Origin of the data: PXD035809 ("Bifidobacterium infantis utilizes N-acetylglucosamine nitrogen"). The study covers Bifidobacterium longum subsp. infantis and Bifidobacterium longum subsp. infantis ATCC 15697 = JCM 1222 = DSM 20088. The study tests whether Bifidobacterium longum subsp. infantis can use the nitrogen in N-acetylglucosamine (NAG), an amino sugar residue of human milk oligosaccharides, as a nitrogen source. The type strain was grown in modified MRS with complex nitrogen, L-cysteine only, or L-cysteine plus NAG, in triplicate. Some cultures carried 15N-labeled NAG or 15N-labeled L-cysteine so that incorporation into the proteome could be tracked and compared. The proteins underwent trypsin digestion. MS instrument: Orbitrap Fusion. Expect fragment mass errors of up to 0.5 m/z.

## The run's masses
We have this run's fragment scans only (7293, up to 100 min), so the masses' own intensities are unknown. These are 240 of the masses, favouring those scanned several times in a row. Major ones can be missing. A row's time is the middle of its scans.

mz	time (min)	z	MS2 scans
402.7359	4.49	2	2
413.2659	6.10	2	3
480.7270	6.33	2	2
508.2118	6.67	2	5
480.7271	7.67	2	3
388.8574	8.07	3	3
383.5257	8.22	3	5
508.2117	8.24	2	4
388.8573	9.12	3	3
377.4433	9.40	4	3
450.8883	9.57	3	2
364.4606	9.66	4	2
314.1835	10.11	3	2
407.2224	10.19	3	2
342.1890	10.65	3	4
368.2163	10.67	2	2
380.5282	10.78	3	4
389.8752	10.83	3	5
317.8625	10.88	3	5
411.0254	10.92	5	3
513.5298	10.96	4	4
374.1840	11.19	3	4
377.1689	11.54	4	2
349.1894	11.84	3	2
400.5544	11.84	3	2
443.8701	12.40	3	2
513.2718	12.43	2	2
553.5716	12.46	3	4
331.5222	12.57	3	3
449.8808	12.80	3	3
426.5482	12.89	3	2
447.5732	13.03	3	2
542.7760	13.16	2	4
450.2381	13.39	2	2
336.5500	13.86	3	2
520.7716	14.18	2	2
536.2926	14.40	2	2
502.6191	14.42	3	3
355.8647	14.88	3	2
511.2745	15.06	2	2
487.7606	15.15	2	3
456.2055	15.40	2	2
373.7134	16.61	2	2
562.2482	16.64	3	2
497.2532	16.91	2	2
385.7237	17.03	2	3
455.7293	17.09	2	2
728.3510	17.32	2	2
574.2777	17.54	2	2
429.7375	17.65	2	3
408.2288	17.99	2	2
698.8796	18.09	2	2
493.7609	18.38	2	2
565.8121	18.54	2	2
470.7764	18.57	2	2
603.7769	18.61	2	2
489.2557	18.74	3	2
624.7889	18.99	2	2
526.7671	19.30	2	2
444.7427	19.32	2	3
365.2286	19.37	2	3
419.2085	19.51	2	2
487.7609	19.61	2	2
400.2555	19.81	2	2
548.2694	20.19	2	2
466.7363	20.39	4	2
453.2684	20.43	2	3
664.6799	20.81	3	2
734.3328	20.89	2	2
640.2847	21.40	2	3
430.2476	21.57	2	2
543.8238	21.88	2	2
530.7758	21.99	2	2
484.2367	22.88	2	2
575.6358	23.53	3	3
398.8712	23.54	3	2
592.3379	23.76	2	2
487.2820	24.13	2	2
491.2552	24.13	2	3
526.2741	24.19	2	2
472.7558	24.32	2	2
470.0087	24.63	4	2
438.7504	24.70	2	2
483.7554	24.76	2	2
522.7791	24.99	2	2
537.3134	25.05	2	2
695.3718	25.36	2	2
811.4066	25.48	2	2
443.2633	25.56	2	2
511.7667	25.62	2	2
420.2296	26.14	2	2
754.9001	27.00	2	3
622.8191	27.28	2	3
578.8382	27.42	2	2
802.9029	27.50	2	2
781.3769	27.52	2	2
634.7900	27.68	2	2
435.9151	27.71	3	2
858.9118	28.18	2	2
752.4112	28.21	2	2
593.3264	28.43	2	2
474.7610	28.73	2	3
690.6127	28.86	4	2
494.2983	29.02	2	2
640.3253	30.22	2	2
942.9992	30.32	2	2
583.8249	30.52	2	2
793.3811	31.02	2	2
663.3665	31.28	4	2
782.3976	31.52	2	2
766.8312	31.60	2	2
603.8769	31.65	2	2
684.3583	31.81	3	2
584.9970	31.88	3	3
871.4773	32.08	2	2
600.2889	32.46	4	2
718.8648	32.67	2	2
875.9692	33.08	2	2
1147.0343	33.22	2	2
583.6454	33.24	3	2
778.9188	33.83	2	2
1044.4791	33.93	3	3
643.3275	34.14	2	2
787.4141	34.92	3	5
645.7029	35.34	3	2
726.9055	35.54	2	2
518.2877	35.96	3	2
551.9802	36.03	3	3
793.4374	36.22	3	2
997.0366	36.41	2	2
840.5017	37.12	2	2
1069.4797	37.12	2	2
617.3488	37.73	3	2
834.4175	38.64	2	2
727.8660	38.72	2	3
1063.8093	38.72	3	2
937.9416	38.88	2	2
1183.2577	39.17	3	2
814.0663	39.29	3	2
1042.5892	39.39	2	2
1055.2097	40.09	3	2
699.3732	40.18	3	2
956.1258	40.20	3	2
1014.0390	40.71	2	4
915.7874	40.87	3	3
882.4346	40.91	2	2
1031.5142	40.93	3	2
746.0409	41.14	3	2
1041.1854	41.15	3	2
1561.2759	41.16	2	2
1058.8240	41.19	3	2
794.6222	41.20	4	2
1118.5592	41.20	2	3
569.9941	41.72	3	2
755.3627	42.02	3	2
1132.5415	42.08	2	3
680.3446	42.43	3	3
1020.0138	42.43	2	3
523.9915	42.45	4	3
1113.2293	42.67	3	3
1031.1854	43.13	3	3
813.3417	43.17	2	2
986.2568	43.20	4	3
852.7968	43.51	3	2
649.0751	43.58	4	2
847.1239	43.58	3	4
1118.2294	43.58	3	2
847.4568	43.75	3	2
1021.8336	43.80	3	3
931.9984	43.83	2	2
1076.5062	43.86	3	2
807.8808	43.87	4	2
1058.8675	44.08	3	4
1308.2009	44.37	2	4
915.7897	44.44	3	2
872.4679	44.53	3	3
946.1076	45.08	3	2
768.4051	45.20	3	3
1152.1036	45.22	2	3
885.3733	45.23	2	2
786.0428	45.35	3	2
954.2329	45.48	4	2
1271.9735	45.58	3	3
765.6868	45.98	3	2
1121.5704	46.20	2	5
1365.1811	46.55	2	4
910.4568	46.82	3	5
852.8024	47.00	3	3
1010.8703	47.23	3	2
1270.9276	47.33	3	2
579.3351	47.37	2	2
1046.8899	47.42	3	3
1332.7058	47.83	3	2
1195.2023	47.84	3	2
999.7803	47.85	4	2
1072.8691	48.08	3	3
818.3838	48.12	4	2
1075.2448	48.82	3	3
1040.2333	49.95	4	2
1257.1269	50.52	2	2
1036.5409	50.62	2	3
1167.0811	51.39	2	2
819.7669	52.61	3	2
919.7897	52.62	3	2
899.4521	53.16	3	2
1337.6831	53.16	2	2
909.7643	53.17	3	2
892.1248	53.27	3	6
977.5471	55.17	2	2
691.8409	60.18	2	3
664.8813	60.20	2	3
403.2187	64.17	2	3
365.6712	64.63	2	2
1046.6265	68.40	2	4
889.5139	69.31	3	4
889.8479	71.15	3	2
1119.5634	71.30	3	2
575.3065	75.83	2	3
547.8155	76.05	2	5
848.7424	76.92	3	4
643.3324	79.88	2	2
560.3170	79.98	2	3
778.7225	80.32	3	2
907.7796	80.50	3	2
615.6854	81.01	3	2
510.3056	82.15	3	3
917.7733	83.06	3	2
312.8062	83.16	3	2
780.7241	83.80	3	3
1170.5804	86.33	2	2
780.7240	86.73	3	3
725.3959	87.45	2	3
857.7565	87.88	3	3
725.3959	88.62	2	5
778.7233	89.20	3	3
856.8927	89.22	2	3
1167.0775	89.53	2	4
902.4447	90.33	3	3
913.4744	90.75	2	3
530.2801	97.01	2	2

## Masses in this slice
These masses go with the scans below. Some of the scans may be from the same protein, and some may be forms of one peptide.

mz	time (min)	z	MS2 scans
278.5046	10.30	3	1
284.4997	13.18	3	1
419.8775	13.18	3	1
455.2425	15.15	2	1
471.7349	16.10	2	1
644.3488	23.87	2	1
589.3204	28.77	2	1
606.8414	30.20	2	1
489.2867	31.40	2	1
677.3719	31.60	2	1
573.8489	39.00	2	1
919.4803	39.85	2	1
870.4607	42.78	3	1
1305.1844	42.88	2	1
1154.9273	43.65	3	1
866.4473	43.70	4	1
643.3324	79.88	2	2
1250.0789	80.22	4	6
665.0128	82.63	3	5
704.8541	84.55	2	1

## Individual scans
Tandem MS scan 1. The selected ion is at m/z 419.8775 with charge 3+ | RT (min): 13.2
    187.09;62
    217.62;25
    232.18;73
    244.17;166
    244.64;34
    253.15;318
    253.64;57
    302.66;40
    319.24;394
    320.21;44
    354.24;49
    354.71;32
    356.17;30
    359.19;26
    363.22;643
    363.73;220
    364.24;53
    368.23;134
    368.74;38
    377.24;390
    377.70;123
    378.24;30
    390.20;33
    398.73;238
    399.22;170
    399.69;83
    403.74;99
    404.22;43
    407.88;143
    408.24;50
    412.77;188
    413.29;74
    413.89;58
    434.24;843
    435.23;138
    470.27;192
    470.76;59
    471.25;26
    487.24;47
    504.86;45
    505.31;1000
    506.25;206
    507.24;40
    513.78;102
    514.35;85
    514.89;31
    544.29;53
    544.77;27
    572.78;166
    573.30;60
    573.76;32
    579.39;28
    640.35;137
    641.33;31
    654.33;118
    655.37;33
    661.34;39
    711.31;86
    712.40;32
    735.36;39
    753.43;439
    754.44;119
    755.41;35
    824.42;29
Proposed peptides:
- LGSHTTGVADSGR: firm
From: ECF transporter S component (Blon_0723, B7GPU7)
Fragment assignments: 232.18 -> y2, 319.24 -> y3, 434.24 -> y4, 505.31 -> y5, 253.15 -> y5++, 302.66 -> y6++, 661.34 -> y7, 544.29 -> y11++, 363.22 -> y11+++, 572.78 -> y12++, 654.33 -> b7, 753.43 -> b8, 824.42 -> b9, 412.77 -> b9++, 470.27 -> b10++, 513.78 -> b11++, 487.24 -> y5-H2O, 368.23 -> b8-H2O++, 403.74 -> b9-H2O++, 377.24 -> b8++ or b4-H2O, 435.23 -> y4 13C, 506.25 -> y5 13C, 655.37 -> b7 13C, 754.44 -> b8 13C

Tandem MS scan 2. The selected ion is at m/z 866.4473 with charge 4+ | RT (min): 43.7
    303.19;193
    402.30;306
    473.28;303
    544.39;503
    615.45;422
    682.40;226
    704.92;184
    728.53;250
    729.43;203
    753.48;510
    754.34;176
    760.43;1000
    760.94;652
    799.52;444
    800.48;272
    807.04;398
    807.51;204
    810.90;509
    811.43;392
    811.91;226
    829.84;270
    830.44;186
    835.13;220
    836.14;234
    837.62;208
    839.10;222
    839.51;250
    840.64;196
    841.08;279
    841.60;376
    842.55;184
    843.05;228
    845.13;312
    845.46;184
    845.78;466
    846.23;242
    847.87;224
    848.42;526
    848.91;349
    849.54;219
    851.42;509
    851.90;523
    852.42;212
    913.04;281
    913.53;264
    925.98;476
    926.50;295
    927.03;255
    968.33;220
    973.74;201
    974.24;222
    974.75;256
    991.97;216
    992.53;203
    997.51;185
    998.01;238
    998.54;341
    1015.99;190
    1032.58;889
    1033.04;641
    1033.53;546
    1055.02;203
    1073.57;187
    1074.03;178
Proposed peptides:
- IPVVSSVAPNEEDATEVLNVNADSAAAALAAAVGAR: good
From: Acetylglutamate kinase (argB, B7GTP4)
Fragment assignments: 303.19 -> y3, 402.30 -> y4, 473.28 -> y5, 544.39 -> y6, 615.45 -> y7, 728.53 -> y8, 799.52 -> y9, 807.04 -> y18++, 913.04 -> y20++, 682.40 -> b7, 753.48 -> b8, 925.98 -> b18++, 1032.58 -> b20++, 754.34 -> b8 13C, 800.48 -> y9 13C

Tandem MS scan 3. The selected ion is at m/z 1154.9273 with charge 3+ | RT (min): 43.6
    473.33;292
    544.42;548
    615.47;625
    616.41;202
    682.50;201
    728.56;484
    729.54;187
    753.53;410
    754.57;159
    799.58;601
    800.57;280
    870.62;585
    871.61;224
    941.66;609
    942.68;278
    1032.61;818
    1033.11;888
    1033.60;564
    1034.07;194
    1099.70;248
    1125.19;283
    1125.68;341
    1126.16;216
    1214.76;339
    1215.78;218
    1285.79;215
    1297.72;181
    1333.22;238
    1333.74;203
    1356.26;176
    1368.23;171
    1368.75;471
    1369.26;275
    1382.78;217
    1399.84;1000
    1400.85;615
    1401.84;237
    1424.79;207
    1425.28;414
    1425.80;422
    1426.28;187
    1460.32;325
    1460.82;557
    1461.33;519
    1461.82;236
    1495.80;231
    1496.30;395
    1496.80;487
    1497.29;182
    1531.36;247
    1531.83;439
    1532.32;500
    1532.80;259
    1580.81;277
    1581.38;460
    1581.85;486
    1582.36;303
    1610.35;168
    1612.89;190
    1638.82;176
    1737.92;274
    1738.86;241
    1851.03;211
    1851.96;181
Same neutral mass as scan 2, in a different charge state and at about the same time. Shared peaks include that scan's b7, b8, b20++, y5, y6, y7, y8 and y9.
Proposed peptides:
- IPVVSSVAPNEEDATEVLNVNADSAAAALAAAVGAR: good
From: Acetylglutamate kinase (argB, B7GTP4)
Fragment assignments: 473.33 -> y5, 544.42 -> y6, 615.47 -> y7, 728.56 -> y8, 799.58 -> y9, 870.62 -> y10, 941.66 -> y11, 1099.70 -> y13, 1214.76 -> y14, 1285.79 -> y15, 1399.84 -> y16, 1612.89 -> y18, 682.50 -> b7, 753.53 -> b8, 1638.82 -> b16, 1737.92 -> b17, 1851.03 -> b18, 1032.61 -> b20++, 1125.19 -> b22++, 1368.23 -> b28++, 1424.79 -> b29++, 1460.32 -> b30++, 1495.80 -> b31++, 1531.36 -> b32++, 1580.81 -> b33++, 1382.78 -> y16-NH3 or y29-NH3++, 616.41 -> y7 13C, 729.54 -> y8 13C, 754.57 -> b8 13C, 800.57 -> y9 13C, 871.61 -> y10 13C, 942.68 -> y11 13C, 1215.78 -> y14 13C, 1400.85 -> y16 13C, 1738.86 -> b17 13C, 1851.96 -> b18 13C

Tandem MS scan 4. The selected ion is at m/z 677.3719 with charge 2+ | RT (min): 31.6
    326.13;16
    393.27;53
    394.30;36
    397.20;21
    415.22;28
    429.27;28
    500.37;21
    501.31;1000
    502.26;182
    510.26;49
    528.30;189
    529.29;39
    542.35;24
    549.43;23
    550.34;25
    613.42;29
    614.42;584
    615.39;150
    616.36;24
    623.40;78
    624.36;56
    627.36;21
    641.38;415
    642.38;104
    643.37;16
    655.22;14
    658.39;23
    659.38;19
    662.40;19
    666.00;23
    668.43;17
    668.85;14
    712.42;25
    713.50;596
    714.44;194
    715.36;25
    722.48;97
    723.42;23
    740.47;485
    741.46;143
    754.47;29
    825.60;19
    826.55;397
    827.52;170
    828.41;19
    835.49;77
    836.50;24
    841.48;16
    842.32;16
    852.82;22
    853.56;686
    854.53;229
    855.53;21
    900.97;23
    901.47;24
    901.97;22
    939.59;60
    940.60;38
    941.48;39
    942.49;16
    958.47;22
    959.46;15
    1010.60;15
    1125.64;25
Proposed peptides:
- EVDALIVIPNDR: firm
From: Cell division protein FtsZ (ftsZ, B7GQ23)
Fragment assignments: 501.31 -> y4, 614.42 -> y5, 713.50 -> y6, 826.55 -> y7, 939.59 -> y8, 1125.64 -> y10, 415.22 -> b4, 528.30 -> b5, 641.38 -> b6, 740.47 -> b7, 853.56 -> b8, 326.13 -> b3-H2O, 397.20 -> b4-H2O, 510.26 -> b5-H2O, 623.40 -> b6-H2O, 722.48 -> b7-H2O, 835.49 -> b8-H2O, 500.37 -> a5, 502.26 -> y4 13C, 529.29 -> b5 13C, 615.39 -> y5 13C, 642.38 -> b6 13C, 714.44 -> y6 13C, 723.42 -> b7-H2O 13C, 741.46 -> b7 13C, 827.52 -> y7 13C, 836.50 -> b8-H2O 13C, 854.53 -> b8 13C, 940.60 -> y8 13C

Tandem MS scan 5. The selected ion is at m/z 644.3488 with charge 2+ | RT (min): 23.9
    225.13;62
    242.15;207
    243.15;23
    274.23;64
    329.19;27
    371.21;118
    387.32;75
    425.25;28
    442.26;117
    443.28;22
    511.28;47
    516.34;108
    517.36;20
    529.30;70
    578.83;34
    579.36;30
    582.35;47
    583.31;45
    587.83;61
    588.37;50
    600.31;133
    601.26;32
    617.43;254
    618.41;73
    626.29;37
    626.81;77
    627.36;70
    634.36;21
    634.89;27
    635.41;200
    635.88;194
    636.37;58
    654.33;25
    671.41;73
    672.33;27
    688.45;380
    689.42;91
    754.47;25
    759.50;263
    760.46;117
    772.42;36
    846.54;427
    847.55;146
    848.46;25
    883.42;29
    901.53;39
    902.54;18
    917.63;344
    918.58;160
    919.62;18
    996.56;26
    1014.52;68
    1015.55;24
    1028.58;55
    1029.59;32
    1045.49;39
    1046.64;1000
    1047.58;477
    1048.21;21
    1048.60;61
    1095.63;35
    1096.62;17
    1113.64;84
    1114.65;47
Proposed peptides:
- LQEASAATELVR: firm
From: Cell division protein FtsZ (ftsZ, B7GQ23)
Fragment assignments: 274.23 -> y2, 387.32 -> y3, 516.34 -> y4, 617.43 -> y5, 688.45 -> y6, 759.50 -> y7, 846.54 -> y8, 917.63 -> y9, 1046.64 -> y10, 587.83 -> y11++, 242.15 -> b2, 371.21 -> b3, 442.26 -> b4, 529.30 -> b5, 600.31 -> b6, 772.42 -> b8, 901.53 -> b9, 1014.52 -> b10, 1113.64 -> b11, 1028.58 -> y10-H2O, 225.13 -> b2-NH3, 425.25 -> b4-NH3, 511.28 -> b5-H2O, 582.35 -> b6-H2O, 654.33 -> b7-NH3, 754.47 -> b8-H2O, 883.42 -> b9-H2O, 996.56 -> b10-H2O, 1095.63 -> b11-H2O, 635.41 -> prec-H2O++, 443.28 -> b4 13C, 517.36 -> y4 13C, 601.26 -> b6 13C, 618.41 -> y5 13C, 689.42 -> y6 13C, 760.46 -> y7 13C, 847.55 -> y8 13C, 902.54 -> b9 13C, 918.58 -> y9 13C, 1015.55 -> b10 13C, 1047.58 -> y10 13C, 1114.65 -> b11 13C

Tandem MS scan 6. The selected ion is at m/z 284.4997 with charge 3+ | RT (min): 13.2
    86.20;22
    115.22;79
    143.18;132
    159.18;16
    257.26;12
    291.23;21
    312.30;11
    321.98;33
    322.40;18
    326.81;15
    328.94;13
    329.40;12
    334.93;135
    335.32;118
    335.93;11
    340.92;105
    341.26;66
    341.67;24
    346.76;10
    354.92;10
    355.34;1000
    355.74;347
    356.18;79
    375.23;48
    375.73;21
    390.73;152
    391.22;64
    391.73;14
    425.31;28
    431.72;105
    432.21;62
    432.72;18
Proposed peptides:
- AAGAGVIHR: firm
From: Small ribosomal subunit protein bS20 (rpsT, B7GRY8)
Fragment assignments: 425.31 -> y3, 291.23 -> y5++, 355.34 -> y7++, 390.73 -> y8++, 143.18 -> b2, 115.22 -> a2, 86.20 -> Imm-L/I

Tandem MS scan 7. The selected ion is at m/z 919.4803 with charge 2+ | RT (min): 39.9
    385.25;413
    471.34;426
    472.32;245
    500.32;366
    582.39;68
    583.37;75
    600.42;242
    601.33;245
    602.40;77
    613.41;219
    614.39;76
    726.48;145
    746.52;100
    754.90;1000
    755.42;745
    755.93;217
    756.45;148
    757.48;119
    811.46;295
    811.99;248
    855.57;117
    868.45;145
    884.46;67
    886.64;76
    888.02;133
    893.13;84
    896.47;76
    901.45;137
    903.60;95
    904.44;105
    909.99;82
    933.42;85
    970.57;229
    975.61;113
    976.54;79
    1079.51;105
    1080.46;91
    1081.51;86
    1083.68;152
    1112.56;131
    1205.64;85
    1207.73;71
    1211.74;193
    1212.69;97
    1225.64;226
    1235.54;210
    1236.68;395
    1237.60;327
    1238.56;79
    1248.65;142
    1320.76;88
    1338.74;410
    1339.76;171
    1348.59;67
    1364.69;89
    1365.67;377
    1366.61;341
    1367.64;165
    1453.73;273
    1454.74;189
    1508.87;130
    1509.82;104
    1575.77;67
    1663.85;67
Proposed peptides:
- TDLPAEQLDEILDPIR: firm
From: Fumarate lyase (Blon_0327, B7GU11)
Fragment assignments: 385.25 -> y3, 500.32 -> y4, 613.41 -> y5, 726.48 -> y6, 855.57 -> y7, 970.57 -> y8, 1083.68 -> y9, 1211.74 -> y10, 1508.87 -> y13, 754.90 -> y13++, 811.46 -> y14++, 755.42 -> b7, 868.45 -> b8, 1112.56 -> b10, 1225.64 -> b11, 1338.74 -> b12, 1453.73 -> b13, 1663.85 -> b15, 1207.73 -> b11-H2O, 1320.76 -> b12-H2O, 614.39 -> y5 13C, 1212.69 -> y10 13C, 1339.76 -> b12 13C, 1454.74 -> b13 13C, 1509.82 -> y13 13C

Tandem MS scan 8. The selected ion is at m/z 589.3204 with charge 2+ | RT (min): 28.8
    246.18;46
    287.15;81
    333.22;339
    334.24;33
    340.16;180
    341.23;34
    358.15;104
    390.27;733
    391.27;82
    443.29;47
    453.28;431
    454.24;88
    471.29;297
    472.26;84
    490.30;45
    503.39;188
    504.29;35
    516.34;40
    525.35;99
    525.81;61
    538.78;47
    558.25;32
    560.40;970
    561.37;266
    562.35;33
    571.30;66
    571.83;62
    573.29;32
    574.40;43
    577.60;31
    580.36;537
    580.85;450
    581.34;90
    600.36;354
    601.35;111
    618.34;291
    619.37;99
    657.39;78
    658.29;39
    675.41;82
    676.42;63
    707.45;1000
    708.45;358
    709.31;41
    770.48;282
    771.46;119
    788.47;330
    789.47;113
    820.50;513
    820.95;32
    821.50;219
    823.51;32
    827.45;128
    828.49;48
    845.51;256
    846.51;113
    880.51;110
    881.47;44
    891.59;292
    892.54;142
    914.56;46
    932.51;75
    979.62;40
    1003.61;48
Proposed peptides:
- GAGTALFGIGSAR: firm
From: Cell division protein FtsZ (ftsZ, B7GQ23)
Fragment assignments: 246.18 -> y2, 333.22 -> y3, 390.27 -> y4, 503.39 -> y5, 560.40 -> y6, 707.45 -> y7, 820.50 -> y8, 891.59 -> y9, 525.35 -> y11++, 287.15 -> b4, 358.15 -> b5, 471.29 -> b6, 618.34 -> b7, 675.41 -> b8, 788.47 -> b9, 845.51 -> b10, 932.51 -> b11, 1003.61 -> b12, 340.16 -> b5-H2O, 453.28 -> b6-H2O, 600.36 -> b7-H2O, 657.39 -> b8-H2O, 770.48 -> b9-H2O, 827.45 -> b10-H2O, 914.56 -> b11-H2O, 443.29 -> a6, 580.36 -> prec-H2O++, 391.27 -> y4 13C, 454.24 -> b6-H2O 13C, 472.26 -> b6 13C, 504.29 -> y5 13C, 561.37 -> y6 13C, 601.35 -> b7-H2O 13C, 619.37 -> b7 13C, 658.29 -> b8-H2O 13C, 708.45 -> y7 13C, 771.46 -> b9-H2O 13C, 789.47 -> b9 13C, 828.49 -> b10-H2O 13C, 846.51 -> b10 13C, 892.54 -> y9 13C

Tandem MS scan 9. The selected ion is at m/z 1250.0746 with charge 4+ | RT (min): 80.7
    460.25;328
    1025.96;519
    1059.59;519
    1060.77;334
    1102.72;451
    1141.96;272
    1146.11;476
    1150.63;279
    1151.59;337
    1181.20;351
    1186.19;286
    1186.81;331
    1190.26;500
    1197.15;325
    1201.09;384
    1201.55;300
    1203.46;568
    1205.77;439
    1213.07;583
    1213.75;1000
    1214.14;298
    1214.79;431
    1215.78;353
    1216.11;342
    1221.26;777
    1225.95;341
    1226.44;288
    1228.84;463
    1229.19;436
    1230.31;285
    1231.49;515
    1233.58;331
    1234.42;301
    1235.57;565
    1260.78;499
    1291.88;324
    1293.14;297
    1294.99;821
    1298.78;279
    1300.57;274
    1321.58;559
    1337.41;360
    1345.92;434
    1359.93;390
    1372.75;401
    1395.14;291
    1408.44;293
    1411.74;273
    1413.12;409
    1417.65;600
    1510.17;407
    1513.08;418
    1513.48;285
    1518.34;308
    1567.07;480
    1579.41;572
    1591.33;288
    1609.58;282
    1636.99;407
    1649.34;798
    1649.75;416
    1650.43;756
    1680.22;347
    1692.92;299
Proposed peptides: not identified

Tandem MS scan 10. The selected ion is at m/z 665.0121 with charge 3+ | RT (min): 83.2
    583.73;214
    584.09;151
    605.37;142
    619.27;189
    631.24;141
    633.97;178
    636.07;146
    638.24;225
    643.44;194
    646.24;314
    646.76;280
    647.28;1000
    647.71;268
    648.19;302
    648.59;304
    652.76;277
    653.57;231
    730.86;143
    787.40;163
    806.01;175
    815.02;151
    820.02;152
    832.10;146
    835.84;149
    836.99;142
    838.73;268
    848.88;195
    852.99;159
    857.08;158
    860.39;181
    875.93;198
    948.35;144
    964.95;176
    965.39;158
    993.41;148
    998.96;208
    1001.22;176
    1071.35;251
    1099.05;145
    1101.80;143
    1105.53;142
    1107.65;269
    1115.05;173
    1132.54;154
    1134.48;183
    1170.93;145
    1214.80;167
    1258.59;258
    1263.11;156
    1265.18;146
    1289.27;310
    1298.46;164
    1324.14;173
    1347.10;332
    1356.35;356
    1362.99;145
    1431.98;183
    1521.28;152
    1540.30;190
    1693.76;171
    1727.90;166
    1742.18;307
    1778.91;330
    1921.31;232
Proposed peptides: not identified

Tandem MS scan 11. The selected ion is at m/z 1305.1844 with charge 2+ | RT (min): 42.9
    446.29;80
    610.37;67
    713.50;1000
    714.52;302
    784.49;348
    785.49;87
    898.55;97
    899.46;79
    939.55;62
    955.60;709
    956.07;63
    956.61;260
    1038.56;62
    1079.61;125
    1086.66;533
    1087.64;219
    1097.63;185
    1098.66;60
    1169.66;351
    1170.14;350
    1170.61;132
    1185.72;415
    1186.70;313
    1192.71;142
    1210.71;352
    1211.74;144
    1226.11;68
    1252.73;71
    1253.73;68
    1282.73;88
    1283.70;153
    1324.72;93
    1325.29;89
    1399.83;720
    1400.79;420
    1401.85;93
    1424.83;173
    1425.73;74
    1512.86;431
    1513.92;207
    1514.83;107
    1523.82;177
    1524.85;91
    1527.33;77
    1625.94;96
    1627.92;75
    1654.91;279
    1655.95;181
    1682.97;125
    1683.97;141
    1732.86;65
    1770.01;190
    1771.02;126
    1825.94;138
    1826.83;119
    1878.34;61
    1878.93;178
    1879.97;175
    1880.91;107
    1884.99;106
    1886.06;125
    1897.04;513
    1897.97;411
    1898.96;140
Proposed peptides:
- TGLPAVADDSGLIVDVMGNAPGILSAR: firm
From: dITP/XTP pyrophosphatase (Blon_0412, B7GN27) (or a close relative)
Fragment assignments: 446.29 -> y4, 713.50 -> y7, 784.49 -> y8, 898.55 -> y9, 955.60 -> y10, 1086.66 -> y11, 1185.72 -> y12, 1399.83 -> y14, 1512.86 -> y15, 1625.94 -> y16, 1682.97 -> y17, 1770.01 -> y18, 1884.99 -> y19, 1169.66 -> y24++, 1226.11 -> y25++, 610.37 -> b7, 1097.63 -> b12, 1210.71 -> b13, 1424.83 -> b15, 1523.82 -> b16, 1654.91 -> b17, 1825.94 -> b19, 1897.04 -> b20, 1282.73 -> y13-H2O, 1283.70 -> y13-NH3, 1079.61 -> b12-H2O, 1192.71 -> b13-H2O, 1878.93 -> b20-H2O, 1683.97 -> a18, 714.52 -> y7 13C, 785.49 -> y8 13C, 1087.64 -> y11 13C, 1098.66 -> b12 13C, 1186.70 -> y12 13C, 1211.74 -> b13 13C, 1400.79 -> y14 13C, 1425.73 -> b15 13C, 1513.92 -> y15 13C, 1524.85 -> b16 13C, 1655.95 -> b17 13C, 1771.02 -> y18 13C, 1826.83 -> b19 13C, 1886.06 -> y19 13C, 1897.97 -> b20 13C

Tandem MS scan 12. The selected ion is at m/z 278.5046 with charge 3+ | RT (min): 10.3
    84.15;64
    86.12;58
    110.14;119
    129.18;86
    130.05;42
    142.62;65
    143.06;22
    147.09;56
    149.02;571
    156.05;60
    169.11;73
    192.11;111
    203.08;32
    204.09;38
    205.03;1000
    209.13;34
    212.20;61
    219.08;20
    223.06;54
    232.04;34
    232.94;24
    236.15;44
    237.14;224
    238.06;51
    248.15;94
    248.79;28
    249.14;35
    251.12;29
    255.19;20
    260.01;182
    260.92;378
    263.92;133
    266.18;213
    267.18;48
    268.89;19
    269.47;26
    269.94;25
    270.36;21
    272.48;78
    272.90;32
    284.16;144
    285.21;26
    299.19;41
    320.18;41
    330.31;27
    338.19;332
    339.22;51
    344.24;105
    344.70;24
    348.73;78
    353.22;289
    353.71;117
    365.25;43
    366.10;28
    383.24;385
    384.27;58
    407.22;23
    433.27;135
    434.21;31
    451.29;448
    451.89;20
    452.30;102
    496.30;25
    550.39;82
Proposed peptides:
- HVTLVHK: firm
From: 3-isopropylmalate dehydrogenase (leuB, B7GUI8)
Fragment assignments: 147.09 -> y1, 284.16 -> y2, 383.24 -> y3, 192.11 -> y3++, 496.30 -> y4, 299.19 -> y5++, 348.73 -> y6++, 237.14 -> b2, 338.19 -> b3, 451.29 -> b4, 550.39 -> b5, 344.24 -> b6++, 129.18 -> y1-H2O, 266.18 -> y2-H2O, 365.25 -> y3-H2O, 219.08 -> b2-H2O, 320.18 -> b3-H2O, 433.27 -> b4-H2O, 209.13 -> a2, 86.12 -> Imm-L/I, 384.27 -> y3 13C, 434.21 -> b4-H2O 13C

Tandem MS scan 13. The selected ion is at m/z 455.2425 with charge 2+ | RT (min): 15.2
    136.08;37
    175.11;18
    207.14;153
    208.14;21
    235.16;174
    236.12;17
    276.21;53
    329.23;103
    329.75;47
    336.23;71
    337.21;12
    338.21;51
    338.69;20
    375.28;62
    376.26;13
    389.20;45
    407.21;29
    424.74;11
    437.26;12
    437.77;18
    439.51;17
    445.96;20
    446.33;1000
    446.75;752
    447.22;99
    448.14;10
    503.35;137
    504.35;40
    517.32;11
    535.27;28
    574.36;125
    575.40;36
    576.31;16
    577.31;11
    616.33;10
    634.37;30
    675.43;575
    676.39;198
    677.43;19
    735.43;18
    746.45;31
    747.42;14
Proposed peptides:
- YATAQVTR: firm
From: Single-stranded DNA-binding protein (ssb, Q8G757)
Fragment assignments: 276.21 -> y2, 375.28 -> y3, 503.35 -> y4, 574.36 -> y5, 675.43 -> y6, 338.21 -> y6++, 746.45 -> y7, 235.16 -> b2, 336.23 -> b3, 407.21 -> b4, 535.27 -> b5, 634.37 -> b6, 735.43 -> b7, 329.23 -> y6-H2O++, 389.20 -> b4-H2O, 207.14 -> a2, 446.33 -> prec-H2O++, 376.26 -> y3 13C, 504.35 -> y4 13C, 575.40 -> y5 13C, 676.39 -> y6 13C, 747.42 -> y7 13C

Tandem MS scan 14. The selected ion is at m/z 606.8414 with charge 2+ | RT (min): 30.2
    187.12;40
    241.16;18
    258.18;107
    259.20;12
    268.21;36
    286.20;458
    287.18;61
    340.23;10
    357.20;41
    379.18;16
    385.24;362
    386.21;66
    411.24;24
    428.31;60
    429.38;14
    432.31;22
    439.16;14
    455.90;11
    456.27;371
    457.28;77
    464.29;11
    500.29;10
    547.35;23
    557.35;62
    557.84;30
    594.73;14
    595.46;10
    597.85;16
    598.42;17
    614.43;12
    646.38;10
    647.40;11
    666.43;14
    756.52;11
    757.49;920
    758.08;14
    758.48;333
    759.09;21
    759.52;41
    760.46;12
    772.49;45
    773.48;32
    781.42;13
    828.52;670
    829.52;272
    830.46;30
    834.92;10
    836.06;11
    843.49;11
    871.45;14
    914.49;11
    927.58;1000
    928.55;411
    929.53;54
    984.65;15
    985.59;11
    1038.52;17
Proposed peptides:
- VWVAPLDSVAR: firm
From: Nitrogen regulatory protein P-II (Blon_0224, B7GTD0)
Fragment assignments: 432.31 -> y4, 547.35 -> y5, 757.49 -> y7, 828.52 -> y8, 927.58 -> y9, 557.35 -> y10++, 286.20 -> b2, 385.24 -> b3, 456.27 -> b4, 268.21 -> b2-H2O, 258.18 -> a2, 357.20 -> a3, 428.31 -> a4, 386.21 -> b3 13C, 457.28 -> b4 13C, 829.52 -> y8 13C, 928.55 -> y9 13C

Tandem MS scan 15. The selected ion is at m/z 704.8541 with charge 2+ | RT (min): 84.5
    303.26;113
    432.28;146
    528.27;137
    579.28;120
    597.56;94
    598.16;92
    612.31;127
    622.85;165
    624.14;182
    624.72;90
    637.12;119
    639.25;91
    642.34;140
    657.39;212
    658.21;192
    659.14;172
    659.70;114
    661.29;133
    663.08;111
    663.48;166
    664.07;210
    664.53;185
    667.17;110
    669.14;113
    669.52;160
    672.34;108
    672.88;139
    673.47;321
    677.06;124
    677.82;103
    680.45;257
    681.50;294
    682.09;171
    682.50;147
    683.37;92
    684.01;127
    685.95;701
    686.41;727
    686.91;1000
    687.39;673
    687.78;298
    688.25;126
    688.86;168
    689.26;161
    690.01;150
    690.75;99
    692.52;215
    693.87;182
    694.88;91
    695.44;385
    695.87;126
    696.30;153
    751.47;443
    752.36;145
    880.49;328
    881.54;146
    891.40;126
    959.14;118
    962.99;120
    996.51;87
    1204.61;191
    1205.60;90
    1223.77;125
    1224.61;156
Proposed peptides: not identified

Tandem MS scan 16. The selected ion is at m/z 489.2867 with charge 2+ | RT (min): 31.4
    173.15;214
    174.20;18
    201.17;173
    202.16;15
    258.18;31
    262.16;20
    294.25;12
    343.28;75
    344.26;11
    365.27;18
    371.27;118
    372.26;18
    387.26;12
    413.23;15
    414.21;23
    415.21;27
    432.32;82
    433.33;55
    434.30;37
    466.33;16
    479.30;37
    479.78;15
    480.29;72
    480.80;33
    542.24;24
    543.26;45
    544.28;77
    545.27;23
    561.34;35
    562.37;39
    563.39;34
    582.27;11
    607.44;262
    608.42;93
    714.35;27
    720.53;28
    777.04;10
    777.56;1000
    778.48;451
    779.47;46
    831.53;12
Proposed peptides:
- SIGIIEAFK: firm
From: Cell division protein FtsZ (ftsZ, B7GQ23)
Fragment assignments: 294.25 -> y2, 365.27 -> y3, 607.44 -> y5, 720.53 -> y6, 777.56 -> y7, 201.17 -> b2, 258.18 -> b3, 371.27 -> b4, 831.53 -> b8, 466.33 -> b5-H2O, 173.15 -> a2, 343.28 -> a4, 480.29 -> prec-H2O++, 372.26 -> b4 13C, 608.42 -> y5 13C, 778.48 -> y7 13C

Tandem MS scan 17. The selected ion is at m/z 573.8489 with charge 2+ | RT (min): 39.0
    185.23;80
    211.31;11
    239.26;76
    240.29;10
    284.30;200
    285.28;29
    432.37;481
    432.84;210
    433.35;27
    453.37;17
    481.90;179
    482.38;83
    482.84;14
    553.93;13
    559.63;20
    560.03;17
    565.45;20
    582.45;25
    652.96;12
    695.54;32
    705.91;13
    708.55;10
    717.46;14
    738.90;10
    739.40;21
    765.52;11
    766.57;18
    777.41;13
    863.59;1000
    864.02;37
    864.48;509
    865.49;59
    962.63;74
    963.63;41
Proposed peptides:
- ALVPAIEALLH: firm
From: dITP/XTP pyrophosphatase (Blon_0412, B7GN27) (or a close relative)
Fragment assignments: 453.37 -> y4, 582.45 -> y5, 695.54 -> y6, 863.59 -> y8, 432.37 -> y8++, 962.63 -> y9, 481.90 -> y9++, 185.23 -> b2, 284.30 -> b3, 565.45 -> b6, 765.52 -> b8, 963.63 -> y9 13C

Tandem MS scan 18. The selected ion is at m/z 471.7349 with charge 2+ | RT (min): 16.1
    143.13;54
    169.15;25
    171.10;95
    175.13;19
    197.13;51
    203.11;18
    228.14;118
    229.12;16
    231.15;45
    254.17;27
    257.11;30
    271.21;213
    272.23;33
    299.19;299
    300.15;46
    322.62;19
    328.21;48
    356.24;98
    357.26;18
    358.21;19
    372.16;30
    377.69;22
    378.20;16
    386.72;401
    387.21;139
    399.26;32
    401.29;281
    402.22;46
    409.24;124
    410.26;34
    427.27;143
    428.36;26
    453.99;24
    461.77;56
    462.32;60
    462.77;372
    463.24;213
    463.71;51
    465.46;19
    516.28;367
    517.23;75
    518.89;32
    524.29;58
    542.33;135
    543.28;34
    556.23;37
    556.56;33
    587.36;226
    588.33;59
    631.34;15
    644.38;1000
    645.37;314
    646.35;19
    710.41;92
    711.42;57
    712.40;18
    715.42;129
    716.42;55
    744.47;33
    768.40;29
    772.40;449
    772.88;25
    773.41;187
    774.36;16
Proposed peptides:
- GLGAGADPER: firm
From: Cell division protein FtsZ (ftsZ, B7GQ23)
Fragment assignments: 175.13 -> y1, 401.29 -> y3, 516.28 -> y4, 587.36 -> y5, 644.38 -> y6, 715.42 -> y7, 772.40 -> y8, 386.72 -> y8++, 171.10 -> b2, 228.14 -> b3, 299.19 -> b4, 356.24 -> b5, 427.27 -> b6, 542.33 -> b7, 768.40 -> b9, 409.24 -> b6-H2O, 524.29 -> b7-H2O, 143.13 -> a2, 271.21 -> a4, 328.21 -> a5, 399.26 -> a6, 462.77 -> prec-H2O++, 357.26 -> b5 13C, 402.22 -> y3 13C, 410.26 -> b6-H2O 13C, 428.36 -> b6 13C, 517.23 -> y4 13C, 543.28 -> b7 13C, 588.33 -> y5 13C, 645.37 -> y6 13C, 716.42 -> y7 13C

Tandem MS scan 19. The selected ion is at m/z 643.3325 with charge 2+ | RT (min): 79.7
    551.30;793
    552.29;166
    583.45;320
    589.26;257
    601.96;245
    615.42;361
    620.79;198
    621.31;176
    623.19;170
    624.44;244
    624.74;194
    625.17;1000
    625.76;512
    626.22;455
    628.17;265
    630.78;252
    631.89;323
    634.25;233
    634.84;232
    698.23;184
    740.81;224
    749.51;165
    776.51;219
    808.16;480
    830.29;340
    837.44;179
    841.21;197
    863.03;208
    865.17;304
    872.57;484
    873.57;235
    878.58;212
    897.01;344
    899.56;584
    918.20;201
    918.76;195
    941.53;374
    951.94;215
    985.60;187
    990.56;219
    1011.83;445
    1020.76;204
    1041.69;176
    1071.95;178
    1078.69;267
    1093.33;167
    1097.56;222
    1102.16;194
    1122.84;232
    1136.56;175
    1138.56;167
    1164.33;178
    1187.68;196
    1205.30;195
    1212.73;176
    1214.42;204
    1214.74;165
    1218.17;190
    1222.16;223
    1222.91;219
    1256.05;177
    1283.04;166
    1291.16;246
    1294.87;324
Proposed peptides: none found

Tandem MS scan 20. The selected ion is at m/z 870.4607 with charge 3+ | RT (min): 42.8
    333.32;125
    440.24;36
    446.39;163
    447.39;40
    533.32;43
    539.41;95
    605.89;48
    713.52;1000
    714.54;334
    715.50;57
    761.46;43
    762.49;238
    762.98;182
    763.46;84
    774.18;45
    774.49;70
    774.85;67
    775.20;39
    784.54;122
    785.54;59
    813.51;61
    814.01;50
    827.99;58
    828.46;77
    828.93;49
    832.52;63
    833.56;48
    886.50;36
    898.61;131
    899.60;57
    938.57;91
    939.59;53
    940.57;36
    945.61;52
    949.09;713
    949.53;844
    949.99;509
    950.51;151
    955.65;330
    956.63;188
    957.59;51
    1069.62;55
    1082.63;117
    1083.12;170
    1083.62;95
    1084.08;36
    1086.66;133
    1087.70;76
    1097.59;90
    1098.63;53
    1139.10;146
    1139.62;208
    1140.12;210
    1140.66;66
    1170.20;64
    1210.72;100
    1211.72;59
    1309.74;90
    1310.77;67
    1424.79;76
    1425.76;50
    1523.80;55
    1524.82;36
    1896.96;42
Same neutral mass as scan 11, in a different charge state and at about the same time. Shared peaks include scan 11's b16, b20, y4, y7, y8, y9, y10 and y11.
Proposed peptides:
- TGLPAVADDSGLIVDVMGNAPGILSAR: firm
From: dITP/XTP pyrophosphatase (Blon_0412, B7GN27) (or a close relative)
Fragment assignments: 333.32 -> y3, 446.39 -> y4, 713.52 -> y7, 784.54 -> y8, 898.61 -> y9, 955.65 -> y10, 1086.66 -> y11, 813.51 -> y16++, 440.24 -> b5, 539.41 -> b6, 1097.59 -> b12, 1210.72 -> b13, 605.89 -> b13++, 1309.74 -> b14, 1424.79 -> b15, 1523.80 -> b16, 762.49 -> b16++, 827.99 -> b17++, 1896.96 -> b20, 949.09 -> b20++, 1082.63 -> b23++, 1139.10 -> b24++, 938.57 -> y10-NH3, 447.39 -> y4 13C, 714.54 -> y7 13C, 785.54 -> y8 13C, 899.60 -> y9 13C, 939.59 -> y10-NH3 13C, 956.63 -> y10 13C, 1087.70 -> y11 13C, 1098.63 -> b12 13C, 1211.72 -> b13 13C, 1310.77 -> b14 13C, 1425.76 -> b15 13C, 1524.82 -> b16 13C

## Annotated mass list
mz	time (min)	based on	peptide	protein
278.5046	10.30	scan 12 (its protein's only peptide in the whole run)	HVTLVHK	leuB (rests on one peptide)
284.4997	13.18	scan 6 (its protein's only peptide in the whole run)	AAGAGVIHR	rpsT (rests on one peptide)
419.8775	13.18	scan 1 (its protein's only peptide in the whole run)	LGSHTTGVADSGR	ECF transporter S component (B7GPU7) (rests on one peptide)
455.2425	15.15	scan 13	YATAQVTR	ssb
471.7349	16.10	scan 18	GLGAGADPER	ftsZ
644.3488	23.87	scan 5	LQEASAATELVR	ftsZ
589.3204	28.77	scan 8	GAGTALFGIGSAR	ftsZ
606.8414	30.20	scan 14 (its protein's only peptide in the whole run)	VWVAPLDSVAR	Nitrogen regulatory protein P-II (B7GTD0) (rests on one peptide)
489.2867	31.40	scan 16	SIGIIEAFK	ftsZ
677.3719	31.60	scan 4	EVDALIVIPNDR	ftsZ
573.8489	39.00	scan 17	ALVPAIEALLH	Blon_0412 (or a close relative)
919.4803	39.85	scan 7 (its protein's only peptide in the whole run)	TDLPAEQLDEILDPIR	Fumarate lyase (B7GU11) (rests on one peptide)
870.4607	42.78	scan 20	TGLPAVADDSGLIVDVMGNAPGILSAR	Blon_0412 (or a close relative)
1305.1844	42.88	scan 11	TGLPAVADDSGLIVDVMGNAPGILSAR	Blon_0412 (or a close relative)
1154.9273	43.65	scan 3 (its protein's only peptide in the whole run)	IPVVSSVAPNEEDATEVLNVNADSAAAALAAAVGAR	argB (rests on one peptide)
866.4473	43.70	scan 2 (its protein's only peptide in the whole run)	IPVVSSVAPNEEDATEVLNVNADSAAAALAAAVGAR	argB (rests on one peptide)
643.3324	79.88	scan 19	unknown	-
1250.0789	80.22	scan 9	unknown	-
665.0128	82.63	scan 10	unknown	-
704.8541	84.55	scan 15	unknown	-

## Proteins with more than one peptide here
- Scans 4, 5, 8, 16 and 18: 5 peptides of Cell division protein FtsZ (ftsZ, B7GQ23). These scans cover residues 69-78, 158-169, 177-185, 221-233 and 273-284 of its 403 residues.
- Scans 11, 17 and 20: 2 peptides of dITP/XTP pyrophosphatase (Blon_0412, B7GN27). These scans cover residues 66-92 and 242-252 of its 252 residues. Each could also come from a close relative.